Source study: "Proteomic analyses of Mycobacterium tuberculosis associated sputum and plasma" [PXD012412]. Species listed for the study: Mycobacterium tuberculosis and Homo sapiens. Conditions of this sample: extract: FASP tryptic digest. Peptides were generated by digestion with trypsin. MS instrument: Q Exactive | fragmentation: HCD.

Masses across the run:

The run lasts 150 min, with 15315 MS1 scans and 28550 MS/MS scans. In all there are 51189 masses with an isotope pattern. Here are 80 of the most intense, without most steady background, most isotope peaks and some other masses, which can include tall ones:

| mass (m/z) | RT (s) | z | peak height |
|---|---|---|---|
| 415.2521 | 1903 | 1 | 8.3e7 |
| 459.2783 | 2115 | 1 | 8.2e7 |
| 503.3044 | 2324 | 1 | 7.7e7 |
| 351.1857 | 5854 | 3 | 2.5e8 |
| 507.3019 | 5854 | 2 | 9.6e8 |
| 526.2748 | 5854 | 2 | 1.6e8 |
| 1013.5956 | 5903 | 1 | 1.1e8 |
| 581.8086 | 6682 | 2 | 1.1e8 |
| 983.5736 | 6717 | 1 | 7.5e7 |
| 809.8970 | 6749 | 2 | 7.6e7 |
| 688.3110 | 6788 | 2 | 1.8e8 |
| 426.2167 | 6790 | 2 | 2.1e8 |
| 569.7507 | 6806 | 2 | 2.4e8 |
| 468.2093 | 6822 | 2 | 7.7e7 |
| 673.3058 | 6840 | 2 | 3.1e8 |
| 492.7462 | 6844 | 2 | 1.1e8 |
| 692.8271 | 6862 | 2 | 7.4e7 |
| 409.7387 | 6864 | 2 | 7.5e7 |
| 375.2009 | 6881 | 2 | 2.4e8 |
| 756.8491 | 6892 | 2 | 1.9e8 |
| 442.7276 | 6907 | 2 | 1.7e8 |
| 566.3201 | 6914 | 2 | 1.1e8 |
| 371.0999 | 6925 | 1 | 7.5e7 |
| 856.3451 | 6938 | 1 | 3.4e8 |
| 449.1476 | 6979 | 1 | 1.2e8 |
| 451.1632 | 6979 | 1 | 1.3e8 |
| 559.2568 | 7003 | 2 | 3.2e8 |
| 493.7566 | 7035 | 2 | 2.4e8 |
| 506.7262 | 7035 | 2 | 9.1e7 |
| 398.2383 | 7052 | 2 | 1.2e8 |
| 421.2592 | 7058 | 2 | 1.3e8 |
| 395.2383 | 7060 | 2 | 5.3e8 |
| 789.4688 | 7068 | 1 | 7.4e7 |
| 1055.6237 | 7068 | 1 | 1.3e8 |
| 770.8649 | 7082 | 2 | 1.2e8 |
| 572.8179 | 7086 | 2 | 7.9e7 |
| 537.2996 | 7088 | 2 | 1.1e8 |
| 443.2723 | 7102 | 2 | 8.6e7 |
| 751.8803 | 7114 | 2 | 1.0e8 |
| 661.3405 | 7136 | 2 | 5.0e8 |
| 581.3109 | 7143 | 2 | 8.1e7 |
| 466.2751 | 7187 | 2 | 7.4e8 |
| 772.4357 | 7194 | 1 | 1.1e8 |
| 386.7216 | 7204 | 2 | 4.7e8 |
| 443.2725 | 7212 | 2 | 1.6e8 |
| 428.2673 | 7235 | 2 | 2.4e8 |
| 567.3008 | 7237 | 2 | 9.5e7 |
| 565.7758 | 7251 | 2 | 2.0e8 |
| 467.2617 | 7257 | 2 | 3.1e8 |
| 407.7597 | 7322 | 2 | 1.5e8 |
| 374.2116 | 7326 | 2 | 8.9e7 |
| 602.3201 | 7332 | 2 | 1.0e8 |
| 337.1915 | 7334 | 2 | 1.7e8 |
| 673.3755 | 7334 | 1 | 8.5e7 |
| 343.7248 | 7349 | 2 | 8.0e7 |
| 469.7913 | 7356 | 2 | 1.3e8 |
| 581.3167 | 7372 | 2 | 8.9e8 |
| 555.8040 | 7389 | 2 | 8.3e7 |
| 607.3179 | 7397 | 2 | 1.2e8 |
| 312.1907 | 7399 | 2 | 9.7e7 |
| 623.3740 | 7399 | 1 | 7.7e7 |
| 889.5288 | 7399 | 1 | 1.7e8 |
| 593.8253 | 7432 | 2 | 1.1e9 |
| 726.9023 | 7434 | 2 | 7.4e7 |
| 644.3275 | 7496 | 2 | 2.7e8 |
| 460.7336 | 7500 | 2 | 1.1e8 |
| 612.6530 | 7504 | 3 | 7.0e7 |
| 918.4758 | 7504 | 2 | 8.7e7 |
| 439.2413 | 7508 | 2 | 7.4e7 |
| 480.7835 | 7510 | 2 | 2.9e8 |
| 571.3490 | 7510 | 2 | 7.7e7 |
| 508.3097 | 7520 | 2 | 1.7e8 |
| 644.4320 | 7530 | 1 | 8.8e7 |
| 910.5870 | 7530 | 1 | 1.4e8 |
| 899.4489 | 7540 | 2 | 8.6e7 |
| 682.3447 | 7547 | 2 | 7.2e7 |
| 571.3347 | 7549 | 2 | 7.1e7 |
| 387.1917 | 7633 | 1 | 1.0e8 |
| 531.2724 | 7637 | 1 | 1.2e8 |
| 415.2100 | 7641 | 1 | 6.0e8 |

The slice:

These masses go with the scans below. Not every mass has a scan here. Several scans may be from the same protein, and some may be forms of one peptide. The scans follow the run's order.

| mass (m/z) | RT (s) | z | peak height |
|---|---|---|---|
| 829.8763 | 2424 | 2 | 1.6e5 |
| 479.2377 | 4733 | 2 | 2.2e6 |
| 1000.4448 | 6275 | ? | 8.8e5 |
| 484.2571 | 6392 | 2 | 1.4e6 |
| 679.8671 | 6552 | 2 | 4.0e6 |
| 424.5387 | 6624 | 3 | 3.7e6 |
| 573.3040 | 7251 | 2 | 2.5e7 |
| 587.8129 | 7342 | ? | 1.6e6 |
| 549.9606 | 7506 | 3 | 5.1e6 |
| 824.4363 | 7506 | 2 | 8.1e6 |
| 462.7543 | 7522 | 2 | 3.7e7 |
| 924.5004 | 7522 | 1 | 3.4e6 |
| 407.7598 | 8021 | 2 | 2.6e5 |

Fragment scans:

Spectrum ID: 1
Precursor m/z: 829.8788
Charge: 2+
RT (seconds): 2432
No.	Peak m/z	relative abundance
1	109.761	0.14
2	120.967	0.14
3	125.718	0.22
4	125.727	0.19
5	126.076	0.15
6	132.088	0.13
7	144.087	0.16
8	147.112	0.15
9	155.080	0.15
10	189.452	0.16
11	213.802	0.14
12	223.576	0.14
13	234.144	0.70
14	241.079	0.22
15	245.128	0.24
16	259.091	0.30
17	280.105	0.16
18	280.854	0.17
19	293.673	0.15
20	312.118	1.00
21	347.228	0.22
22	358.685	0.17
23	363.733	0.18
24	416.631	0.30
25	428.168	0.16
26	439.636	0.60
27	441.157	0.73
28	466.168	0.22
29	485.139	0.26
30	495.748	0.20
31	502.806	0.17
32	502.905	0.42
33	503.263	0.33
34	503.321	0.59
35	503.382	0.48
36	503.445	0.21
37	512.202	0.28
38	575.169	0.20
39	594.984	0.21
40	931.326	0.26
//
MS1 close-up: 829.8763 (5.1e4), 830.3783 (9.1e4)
Peak identities: 147.11 y1, 155.08 a2, 234.14 y2, 312.12 b3, 347.23 y3, 441.16 b4, 512.20 b5
Ranking:
#1 Q(-17.03)AEEAEEQSNVNLSK	5%
#2 QAEEAEEQSN(-17.03)VNLSK	5%
#3 QAEEAEEQSNVN(-17.03)LSK	5%
#4 QAEEAEEQ(-17.03)SNVNLSK	5%

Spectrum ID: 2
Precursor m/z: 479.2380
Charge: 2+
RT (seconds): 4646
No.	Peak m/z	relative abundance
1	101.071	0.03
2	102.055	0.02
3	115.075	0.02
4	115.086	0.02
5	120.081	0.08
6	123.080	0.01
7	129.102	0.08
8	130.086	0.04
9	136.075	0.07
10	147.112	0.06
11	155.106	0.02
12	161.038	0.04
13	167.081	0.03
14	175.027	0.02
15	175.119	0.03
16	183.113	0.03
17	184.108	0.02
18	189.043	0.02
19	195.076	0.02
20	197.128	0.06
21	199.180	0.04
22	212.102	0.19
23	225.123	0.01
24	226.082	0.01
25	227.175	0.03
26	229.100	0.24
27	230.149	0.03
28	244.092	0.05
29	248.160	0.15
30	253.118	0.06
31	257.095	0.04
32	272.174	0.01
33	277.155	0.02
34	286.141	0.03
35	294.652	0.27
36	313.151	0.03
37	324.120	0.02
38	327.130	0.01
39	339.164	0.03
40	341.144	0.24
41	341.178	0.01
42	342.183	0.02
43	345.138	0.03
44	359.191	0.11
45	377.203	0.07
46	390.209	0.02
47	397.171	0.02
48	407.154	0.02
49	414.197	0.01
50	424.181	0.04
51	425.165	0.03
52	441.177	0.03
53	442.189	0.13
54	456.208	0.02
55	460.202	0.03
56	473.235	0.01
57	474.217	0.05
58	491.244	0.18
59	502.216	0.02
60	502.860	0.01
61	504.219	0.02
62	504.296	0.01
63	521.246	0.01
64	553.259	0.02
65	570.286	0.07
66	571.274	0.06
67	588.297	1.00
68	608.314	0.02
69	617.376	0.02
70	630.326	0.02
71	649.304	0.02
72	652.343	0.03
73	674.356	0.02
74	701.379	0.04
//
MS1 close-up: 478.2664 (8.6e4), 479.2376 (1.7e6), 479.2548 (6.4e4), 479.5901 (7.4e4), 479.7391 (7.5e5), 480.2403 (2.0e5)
Peak identities: 102.06 imm(E), 129.10 y1-H2O, 130.09 y1-NH3, 147.11 y1, 184.11 PN-CO internal, 199.18 II-CO internal, 212.10 PN internal, 226.08 NE-H2O internal, 227.18 II internal, 229.10 a2, 230.15 y2-H2O, 244.09 NE internal, 248.16 y2, 257.10 b2, 286.14 y5-NH3 2+, 294.65 y5 2+, 327.13 NET-H2O internal, 341.14 PNE internal, 342.18 a3, 345.14 NET internal, 359.19 y3-H2O, 377.20 y3, 442.19 PNET internal, 473.24 y4-H2O, 474.22 y4-NH3, 491.24 y4, 570.29 y5-H2O, 571.27 y5-NH3, 588.30 y5, 701.38 y6
Ranking:
#1 C(+39.99)IIPNETK	35%
#2 C(+39.99)LIPNETK	35%

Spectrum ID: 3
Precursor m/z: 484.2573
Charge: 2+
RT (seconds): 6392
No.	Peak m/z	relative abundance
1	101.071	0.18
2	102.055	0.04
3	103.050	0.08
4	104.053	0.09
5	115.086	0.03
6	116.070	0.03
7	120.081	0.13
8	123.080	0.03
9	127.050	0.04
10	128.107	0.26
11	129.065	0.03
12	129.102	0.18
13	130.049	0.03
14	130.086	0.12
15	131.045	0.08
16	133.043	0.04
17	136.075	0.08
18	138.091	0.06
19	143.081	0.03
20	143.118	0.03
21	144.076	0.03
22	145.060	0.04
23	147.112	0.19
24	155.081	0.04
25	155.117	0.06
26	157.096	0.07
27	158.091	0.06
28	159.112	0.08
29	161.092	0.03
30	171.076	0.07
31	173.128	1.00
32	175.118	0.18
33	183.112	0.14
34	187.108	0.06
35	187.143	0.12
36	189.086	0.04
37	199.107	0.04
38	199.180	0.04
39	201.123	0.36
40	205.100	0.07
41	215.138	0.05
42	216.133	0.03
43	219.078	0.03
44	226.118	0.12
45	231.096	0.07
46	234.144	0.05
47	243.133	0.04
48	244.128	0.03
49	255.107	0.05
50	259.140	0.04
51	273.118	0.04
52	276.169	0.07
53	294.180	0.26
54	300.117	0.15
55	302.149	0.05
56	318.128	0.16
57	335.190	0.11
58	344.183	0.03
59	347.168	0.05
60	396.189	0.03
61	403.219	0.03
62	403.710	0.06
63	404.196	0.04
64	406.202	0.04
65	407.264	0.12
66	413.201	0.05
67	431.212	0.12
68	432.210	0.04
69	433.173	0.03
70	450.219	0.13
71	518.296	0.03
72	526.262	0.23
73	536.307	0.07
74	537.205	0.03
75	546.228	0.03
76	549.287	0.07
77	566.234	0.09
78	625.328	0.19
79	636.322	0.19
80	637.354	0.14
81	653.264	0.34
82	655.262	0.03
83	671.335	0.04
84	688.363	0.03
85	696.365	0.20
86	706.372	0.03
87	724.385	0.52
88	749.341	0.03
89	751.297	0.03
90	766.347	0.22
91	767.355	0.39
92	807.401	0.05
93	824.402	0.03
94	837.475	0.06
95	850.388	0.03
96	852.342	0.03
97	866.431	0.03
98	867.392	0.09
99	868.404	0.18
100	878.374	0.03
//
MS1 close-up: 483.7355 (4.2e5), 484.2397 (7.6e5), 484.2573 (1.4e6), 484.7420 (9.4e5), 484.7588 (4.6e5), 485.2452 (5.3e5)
Peak identities: 102.06 imm(E), 103.05 a1, 120.08 imm(F), 129.10 y1-H2O, 130.09 y1-NH3, 131.05 b1, 147.11 y1, 216.13 a2, 226.12 b2-H2O, 244.13 b2, 276.17 y2-H2O, 294.18 y2, 300.12 STE-H2O internal, 318.13 STE internal, 344.18 TEL internal, 407.26 y3, 431.21 LSTE internal, 432.21 b4, 518.30 y4-H2O, 536.31 y4, 637.35 y5, 706.37 y6-H2O, 724.39 y6, 837.48 y7
Ranking:
#1 (+43.01)-SLSTELFK	90%

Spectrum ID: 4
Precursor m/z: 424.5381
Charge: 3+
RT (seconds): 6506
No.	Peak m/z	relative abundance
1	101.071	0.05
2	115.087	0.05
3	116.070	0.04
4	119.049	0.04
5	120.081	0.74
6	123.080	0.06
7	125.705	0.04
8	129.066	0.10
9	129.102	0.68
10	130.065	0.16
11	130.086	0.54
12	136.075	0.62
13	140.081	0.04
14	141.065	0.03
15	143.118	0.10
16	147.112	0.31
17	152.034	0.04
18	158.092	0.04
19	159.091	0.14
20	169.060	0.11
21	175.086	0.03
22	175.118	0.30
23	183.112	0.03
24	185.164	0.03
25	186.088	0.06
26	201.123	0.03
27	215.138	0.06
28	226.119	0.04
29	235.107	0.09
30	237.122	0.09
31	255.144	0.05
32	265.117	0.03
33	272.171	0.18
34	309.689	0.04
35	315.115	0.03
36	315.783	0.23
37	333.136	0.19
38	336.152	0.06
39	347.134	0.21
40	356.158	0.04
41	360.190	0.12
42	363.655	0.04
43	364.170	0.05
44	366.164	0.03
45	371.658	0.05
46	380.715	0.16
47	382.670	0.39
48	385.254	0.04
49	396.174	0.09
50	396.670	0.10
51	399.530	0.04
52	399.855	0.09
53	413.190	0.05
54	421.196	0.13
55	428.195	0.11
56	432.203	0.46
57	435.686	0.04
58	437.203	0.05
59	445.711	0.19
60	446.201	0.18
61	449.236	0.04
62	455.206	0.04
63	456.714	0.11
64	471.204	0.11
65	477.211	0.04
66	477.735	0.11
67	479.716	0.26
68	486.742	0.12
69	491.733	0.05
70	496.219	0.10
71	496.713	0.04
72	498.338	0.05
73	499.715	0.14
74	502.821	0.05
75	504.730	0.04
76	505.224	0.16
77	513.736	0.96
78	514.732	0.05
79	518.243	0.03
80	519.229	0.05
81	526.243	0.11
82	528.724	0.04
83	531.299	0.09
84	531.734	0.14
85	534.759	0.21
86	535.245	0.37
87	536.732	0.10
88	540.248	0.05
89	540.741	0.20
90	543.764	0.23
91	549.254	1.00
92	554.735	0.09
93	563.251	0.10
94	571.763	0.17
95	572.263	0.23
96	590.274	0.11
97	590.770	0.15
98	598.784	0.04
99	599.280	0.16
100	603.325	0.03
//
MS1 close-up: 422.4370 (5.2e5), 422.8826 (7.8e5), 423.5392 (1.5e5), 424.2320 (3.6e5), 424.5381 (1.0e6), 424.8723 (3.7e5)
Peak identities: 101.07 a1, 120.08 imm(F), 129.10 y1-H2O, 130.09 y1-NH3, 136.08 imm(Y), 147.11 y1, 158.09 a2, 169.06 b2-NH3, 186.09 b2, 446.20 b8-H2O 2+, 455.21 b8 2+, 477.74 y8-H2O 2+, 486.74 y8 2+, 526.24 y4, 534.76 y9-H2O 2+, 535.25 y9-NH3 2+, 543.76 y9 2+, 554.74 b10-NH3 2+, 563.25 b10 2+, 599.28 b6
Ranking:
#1 QGNGNKFYSEK	65%

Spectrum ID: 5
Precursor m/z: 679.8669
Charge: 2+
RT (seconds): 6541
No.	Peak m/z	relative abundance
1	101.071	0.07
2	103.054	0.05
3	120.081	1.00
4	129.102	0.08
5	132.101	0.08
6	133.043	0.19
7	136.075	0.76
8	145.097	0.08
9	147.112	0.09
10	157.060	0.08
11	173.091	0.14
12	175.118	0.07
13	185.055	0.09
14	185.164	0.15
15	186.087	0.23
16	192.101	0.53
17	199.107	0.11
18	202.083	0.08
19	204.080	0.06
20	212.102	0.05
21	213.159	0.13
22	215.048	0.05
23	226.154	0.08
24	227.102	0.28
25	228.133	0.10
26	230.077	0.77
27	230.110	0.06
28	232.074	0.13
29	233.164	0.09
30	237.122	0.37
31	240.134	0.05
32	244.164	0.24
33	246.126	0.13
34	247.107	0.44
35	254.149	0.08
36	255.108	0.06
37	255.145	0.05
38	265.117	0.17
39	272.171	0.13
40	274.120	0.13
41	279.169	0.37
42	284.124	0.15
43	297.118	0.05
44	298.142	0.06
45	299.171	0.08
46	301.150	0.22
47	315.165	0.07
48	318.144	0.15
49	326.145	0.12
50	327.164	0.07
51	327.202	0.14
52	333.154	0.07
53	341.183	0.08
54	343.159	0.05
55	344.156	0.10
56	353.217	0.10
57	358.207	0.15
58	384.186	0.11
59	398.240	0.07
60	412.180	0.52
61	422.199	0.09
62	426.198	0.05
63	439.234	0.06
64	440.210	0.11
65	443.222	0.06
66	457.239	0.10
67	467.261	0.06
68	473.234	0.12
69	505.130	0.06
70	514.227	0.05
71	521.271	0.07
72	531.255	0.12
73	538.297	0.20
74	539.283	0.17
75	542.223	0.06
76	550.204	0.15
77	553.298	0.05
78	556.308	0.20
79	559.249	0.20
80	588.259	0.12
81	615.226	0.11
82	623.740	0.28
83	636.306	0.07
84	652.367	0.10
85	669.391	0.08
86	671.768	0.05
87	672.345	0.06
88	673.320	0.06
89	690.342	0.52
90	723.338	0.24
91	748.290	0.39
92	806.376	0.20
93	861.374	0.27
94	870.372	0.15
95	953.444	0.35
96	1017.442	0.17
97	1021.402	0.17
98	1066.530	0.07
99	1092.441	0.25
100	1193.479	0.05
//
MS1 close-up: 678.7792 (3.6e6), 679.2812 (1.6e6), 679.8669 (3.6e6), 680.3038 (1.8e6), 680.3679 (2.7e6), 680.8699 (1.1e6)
Peak identities: 101.07 imm(Q), 120.08 imm(F), 132.10 y1, 185.16 a2, 213.16 b2, 279.17 y2, 284.12 PEG internal, 299.17 LNA internal, 327.20 b3, 333.15 GQF internal, 344.16 NASA internal, 398.24 b4, 412.18 PEGQ internal, 467.26 b5-H2O, 538.30 b6-H2O, 539.28 b6-NH3, 556.31 b6, 559.25 PEGQF internal, 652.37 b7-NH3, 669.39 b7, 673.32 y6-NH3, 690.34 y6
Ranking:
#1 VLNASAIPEGQFI	99%

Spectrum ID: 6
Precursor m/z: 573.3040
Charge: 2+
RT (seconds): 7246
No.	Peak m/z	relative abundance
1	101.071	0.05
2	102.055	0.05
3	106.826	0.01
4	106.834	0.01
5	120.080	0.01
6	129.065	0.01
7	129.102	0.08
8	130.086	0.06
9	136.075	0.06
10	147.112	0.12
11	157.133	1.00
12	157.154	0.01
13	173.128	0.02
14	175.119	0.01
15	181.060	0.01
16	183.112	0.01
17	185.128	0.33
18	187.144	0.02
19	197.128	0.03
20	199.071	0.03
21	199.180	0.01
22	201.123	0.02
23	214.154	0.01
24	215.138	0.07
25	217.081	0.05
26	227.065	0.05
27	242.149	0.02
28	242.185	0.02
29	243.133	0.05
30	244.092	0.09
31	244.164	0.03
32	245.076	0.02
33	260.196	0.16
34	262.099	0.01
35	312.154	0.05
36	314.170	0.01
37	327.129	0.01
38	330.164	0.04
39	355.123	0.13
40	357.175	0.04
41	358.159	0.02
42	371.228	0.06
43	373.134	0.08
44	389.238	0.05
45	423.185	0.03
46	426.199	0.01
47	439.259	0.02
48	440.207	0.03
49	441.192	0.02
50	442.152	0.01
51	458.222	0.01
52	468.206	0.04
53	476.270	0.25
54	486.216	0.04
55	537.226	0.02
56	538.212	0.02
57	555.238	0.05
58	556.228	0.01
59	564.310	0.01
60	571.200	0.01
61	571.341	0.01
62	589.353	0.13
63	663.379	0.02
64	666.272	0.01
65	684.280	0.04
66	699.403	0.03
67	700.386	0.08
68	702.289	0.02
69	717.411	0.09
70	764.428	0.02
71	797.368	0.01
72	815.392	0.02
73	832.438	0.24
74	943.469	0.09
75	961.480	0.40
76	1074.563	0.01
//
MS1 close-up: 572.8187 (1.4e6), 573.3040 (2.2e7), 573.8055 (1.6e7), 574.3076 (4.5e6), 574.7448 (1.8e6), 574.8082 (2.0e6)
Peak identities: 101.07 imm(Q), 102.06 imm(E), 129.10 y1-H2O, 130.09 y1-NH3, 147.11 y1, 157.13 a2, 173.13 LS-CO internal, 183.11 LS-H2O internal, 185.13 b2, 199.07 SE-H2O internal, 201.12 LS internal, 214.15 QL-CO internal, 215.14 LE-CO internal, 217.08 SE internal, 227.07 ED-H2O internal, 242.15 QL internal, 242.19 y2-H2O, 243.13 LE internal, 244.09 DQ internal, 245.08 ED internal, 260.20 y2, 312.15 LSE-H2O internal, 314.17 b3, 330.16 LSE internal, 355.12 EDQ-H2O internal, 357.18 DQL internal, 358.16 LED internal, 371.23 y3-H2O, 373.13 EDQ internal, 389.24 y3, 458.22 QLSE internal, 476.27 y4, 486.22 LEDQ internal, 571.34 y5-H2O, 589.35 y5, 699.40 y6-H2O, 700.39 y6-NH3, 717.41 y6, 832.44 y7, 943.47 y8-H2O, 961.48 y8, 1074.56 y9
Ranking:
#1 ALEDQLSEIK	99%

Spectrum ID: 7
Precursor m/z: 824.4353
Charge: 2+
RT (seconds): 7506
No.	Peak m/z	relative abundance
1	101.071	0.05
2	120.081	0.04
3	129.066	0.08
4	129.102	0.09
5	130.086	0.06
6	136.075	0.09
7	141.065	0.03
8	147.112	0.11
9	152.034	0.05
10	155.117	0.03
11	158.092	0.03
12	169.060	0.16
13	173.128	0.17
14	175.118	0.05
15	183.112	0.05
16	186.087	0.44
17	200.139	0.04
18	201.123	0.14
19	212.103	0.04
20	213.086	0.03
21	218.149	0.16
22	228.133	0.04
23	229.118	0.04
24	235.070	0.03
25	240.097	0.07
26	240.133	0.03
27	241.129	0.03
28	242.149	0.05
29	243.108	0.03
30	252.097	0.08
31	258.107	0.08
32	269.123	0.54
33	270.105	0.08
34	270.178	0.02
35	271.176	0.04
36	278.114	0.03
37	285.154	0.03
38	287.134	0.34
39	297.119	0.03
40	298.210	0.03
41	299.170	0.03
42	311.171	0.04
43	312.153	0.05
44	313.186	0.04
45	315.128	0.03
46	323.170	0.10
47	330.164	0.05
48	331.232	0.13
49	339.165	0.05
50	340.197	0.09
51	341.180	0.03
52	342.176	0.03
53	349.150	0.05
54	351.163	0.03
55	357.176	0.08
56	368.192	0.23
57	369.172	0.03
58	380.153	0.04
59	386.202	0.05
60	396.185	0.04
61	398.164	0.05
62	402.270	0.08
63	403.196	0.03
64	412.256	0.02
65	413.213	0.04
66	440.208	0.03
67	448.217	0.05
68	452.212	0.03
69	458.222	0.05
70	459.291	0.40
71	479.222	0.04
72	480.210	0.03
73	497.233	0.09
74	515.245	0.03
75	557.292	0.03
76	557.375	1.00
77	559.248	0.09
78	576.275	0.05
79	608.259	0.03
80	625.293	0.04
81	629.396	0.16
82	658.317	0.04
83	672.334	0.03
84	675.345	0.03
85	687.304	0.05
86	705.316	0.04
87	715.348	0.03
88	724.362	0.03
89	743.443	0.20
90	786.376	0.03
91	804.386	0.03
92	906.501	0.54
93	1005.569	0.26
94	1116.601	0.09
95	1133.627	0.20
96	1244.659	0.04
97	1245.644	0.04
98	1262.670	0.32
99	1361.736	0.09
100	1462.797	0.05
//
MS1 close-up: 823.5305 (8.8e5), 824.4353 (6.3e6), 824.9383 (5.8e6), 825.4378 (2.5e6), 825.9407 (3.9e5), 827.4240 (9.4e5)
Peak identities: 101.07 imm(Q), 129.07 GA internal, 129.10 y1-H2O, 130.09 y1-NH3, 136.08 imm(Y), 147.11 y1, 158.09 a2, 169.06 b2-NH3, 186.09 b2, 200.14 y2-H2O, 201.12 y2-NH3, 218.15 y2, 228.13 QV internal, 229.12 VQ(+0.98) internal, 242.15 GAL internal, 258.11 Q(+0.98)Q internal, 269.12 b3-H2O, 270.11 b3-NH3, 278.11 YN internal, 285.15 NAV internal, 287.13 b3, 299.17 AVGA internal, 312.15 TVQ(+0.98)-H2O internal, 313.19 GALA internal, 330.16 TVQ(+0.98) internal, 331.23 y3, 342.18 NAVG internal, 349.15 YNA internal, 357.18 VQ(+0.98)Q internal, 368.19 b4-H2O, 369.17 b4-NH3, 386.20 b4, 402.27 y4, 448.22 VYNA internal, 458.22 QTVQ(+0.98) internal, 459.29 y5, 497.23 b5-H2O, 515.25 b5, 625.29 b6-H2O, 629.40 y7, 724.36 b7-H2O, 743.44 y8, 906.50 y9, 1005.57 y10, 1116.60 y11-NH3, 1133.63 y11, 1245.64 y12-NH3, 1262.67 y12, 1361.74 y13, 1462.80 y14
Ranking:
#1 GQTVQ(+0.98)QVYNAVGALAK	99%

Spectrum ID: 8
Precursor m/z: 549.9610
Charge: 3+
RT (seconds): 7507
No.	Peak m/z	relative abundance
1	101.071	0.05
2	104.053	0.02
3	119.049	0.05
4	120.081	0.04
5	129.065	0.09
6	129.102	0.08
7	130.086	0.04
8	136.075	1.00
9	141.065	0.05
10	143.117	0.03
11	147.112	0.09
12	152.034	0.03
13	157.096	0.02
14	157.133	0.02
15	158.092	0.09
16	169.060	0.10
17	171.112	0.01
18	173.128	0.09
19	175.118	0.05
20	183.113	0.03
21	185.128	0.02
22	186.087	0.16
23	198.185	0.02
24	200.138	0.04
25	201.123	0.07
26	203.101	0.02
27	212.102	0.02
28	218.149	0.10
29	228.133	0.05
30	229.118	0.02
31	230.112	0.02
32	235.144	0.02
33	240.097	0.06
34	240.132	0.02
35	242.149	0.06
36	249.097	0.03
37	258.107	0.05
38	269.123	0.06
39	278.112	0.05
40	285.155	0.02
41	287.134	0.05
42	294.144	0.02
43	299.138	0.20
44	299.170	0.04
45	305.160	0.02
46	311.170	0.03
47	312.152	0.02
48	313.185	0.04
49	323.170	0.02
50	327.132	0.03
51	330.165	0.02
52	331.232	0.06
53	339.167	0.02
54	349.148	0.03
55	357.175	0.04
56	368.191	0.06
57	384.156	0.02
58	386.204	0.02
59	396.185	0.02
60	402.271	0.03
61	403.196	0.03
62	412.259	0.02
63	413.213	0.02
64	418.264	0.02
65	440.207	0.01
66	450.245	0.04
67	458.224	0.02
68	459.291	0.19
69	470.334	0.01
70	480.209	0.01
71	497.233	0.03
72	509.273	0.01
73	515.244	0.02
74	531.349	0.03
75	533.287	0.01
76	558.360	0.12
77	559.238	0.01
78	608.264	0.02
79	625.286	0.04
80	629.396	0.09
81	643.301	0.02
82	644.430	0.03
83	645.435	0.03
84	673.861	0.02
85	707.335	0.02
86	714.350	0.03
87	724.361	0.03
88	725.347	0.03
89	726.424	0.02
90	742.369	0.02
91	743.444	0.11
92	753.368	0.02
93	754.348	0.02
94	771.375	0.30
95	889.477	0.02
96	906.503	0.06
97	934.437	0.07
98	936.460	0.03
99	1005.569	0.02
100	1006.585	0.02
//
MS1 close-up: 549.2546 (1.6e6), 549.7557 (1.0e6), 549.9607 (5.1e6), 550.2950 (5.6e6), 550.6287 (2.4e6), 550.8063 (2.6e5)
Same neutral mass as scan 7, at another charge and at about the same time. Recurring here: scan 7's y2, y3, y4, y5, y7, y8, y9 and y10.
Peak identities: 101.07 imm(Q), 129.07 GA internal, 129.10 y1-H2O, 130.09 y1-NH3, 136.08 imm(Y), 143.12 AV-CO internal, 147.11 y1, 157.10 VG internal, 157.13 AL-CO internal, 158.09 a2, 169.06 b2-NH3, 171.11 AV internal, 185.13 AL internal, 186.09 b2, 200.14 y2-H2O, 201.12 y2-NH3, 212.10 QT-H2O internal, 218.15 y2, 228.13 QV internal, 229.12 VQ(+0.98) internal, 230.11 QT internal, 242.15 GAL internal, 258.11 Q(+0.98)Q internal, 269.12 b3-H2O, 278.11 YN internal, 285.16 NAV internal, 287.13 b3, 299.17 AVGA internal, 312.15 TVQ(+0.98)-H2O internal, 313.19 GALA internal, 330.17 TVQ(+0.98) internal, 331.23 y3, 349.15 YNA internal, 357.18 VQ(+0.98)Q internal, 368.19 b4-H2O, 386.20 b4, 402.27 y4, 458.22 QTVQ(+0.98) internal, 459.29 y5, 497.23 b5-H2O, 515.24 b5, 558.36 y6, 625.29 b6-H2O, 629.40 y7, 643.30 b6, 724.36 b7-H2O, 725.35 b7-NH3, 742.37 b7, 743.44 y8, 889.48 y9-NH3, 906.50 y9, 1005.57 y10
Ranking:
#1 GQTVQ(+0.98)QVYNAVGALAK	95%

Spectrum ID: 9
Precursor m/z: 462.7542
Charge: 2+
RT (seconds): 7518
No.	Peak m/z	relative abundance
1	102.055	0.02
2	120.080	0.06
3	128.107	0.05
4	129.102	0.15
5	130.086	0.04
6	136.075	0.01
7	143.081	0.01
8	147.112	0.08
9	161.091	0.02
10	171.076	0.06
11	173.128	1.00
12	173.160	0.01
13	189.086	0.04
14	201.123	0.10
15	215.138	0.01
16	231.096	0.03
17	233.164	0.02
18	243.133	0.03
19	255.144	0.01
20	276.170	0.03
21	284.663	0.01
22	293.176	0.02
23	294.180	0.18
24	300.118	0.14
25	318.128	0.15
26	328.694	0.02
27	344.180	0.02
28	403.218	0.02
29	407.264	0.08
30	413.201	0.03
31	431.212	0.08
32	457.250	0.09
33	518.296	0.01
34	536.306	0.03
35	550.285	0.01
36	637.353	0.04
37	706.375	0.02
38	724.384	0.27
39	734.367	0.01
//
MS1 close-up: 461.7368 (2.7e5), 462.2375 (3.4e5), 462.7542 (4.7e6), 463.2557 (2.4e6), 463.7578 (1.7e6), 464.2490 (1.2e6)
Relative to scan 3, this peptide measures about 43.01 Da lighter. The peaks in common include scan 3's y1, y2, y3, y4, y5 and y6. Moved by the same mass: scan 3's b2 to 201.12.
Peak identities: 102.06 imm(E), 120.08 imm(F), 129.10 y1-H2O, 130.09 y1-NH3, 147.11 y1, 161.09 ST-CO internal, 171.08 ST-H2O internal, 173.13 a2, 189.09 ST internal, 201.12 b2, 215.14 EL-CO internal, 231.10 TE internal, 243.13 EL internal, 276.17 y2-H2O, 294.18 y2, 300.12 STE-H2O internal, 318.13 STE internal, 344.18 TEL internal, 407.26 y3, 431.21 LSTE internal, 518.30 y4-H2O, 536.31 y4, 637.35 y5, 706.38 y6-H2O, 724.38 y6
Ranking:
#1 SLSTELFK	99%

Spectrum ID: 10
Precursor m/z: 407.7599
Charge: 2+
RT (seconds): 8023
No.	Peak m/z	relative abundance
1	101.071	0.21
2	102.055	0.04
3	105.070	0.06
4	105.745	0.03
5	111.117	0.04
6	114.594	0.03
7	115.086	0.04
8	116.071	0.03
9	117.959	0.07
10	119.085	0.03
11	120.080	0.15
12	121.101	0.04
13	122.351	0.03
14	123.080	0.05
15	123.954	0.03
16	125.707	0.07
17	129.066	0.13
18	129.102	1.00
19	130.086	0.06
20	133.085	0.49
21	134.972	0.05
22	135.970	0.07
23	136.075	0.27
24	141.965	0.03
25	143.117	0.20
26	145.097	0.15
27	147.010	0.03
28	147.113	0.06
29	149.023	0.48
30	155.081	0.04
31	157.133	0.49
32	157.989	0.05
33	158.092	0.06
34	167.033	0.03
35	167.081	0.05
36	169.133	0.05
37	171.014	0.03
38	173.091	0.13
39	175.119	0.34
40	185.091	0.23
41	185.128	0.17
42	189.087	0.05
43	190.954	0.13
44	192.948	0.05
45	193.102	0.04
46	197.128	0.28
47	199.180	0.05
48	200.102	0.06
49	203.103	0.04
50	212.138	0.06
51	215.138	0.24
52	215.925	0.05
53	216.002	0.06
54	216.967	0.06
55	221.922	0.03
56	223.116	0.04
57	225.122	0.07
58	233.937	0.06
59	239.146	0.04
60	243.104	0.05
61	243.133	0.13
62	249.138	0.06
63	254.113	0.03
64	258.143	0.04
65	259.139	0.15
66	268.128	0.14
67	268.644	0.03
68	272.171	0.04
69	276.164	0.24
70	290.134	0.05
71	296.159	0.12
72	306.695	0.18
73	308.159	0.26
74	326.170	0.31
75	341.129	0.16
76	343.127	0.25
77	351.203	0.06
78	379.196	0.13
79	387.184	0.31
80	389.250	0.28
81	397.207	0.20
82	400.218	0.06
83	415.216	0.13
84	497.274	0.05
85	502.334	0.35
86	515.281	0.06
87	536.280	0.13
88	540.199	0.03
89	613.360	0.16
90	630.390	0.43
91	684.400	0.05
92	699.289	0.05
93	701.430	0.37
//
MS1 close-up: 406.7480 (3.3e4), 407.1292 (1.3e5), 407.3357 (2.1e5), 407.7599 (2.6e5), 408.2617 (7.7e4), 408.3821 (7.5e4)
Peak identities: 101.07 imm(Q), 157.13 a2, 158.09 y1-NH3, 175.12 y1, 185.13 b2, 259.14 y2-NH3, 276.16 y2, 296.16 b3-NH3, 306.70 y5-H2O 2+, 389.25 y3, 502.33 y4, 613.36 y5-NH3, 630.39 y5, 684.40 y6-NH3, 701.43 y6
Ranking:
#1 LAQLITR	50%
#2 LAQIITR	50%

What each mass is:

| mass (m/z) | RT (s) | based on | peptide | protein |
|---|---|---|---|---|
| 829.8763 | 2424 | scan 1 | Q(-17.03)AEEAEEQSNVNLSK (only a guess) | MYH1, if the peptide is right |
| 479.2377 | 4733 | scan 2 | C(+39.99)IIPNETK (only a guess) | MYH1 (or a close relative), if the peptide is right |
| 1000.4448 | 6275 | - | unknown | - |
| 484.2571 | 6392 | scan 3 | (+43.01)-SLSTELFK | MYH1 (or a close relative) |
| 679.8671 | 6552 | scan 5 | VLNASAIPEGQFI | MYH1 (or a close relative) |
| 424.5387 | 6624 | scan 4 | QGNGNKFYSEK (uncertain) | AMBP, if the peptide is right |
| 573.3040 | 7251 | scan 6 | ALEDQLSEIK | MYH1 |
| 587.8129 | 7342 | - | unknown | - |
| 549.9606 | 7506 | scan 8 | GQTVQ(+0.98)QVYNAVGALAK | MYH1 (or a close relative) |
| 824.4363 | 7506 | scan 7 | GQTVQ(+0.98)QVYNAVGALAK | MYH1 (or a close relative) |
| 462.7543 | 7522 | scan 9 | SLSTELFK | MYH1 (or a close relative) |
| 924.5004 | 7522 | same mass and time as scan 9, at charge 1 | SLSTELFK | MYH1 (or a close relative) |
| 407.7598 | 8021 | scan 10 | LAQLITR (I or L uncertain) | MYH1 (or a close relative) |

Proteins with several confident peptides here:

- Scans 3, 5, 6, 7, 8, 9 and 10: 5 peptides of Myosin-1 (MYH1, P12882). These scans cover residues 417-432, 728-740, 785-791, 1255-1264 and 1480-1487 of its 1939 residues. 4 of the peptides could also come from a close relative. Scans 1 and 2 may belong here too.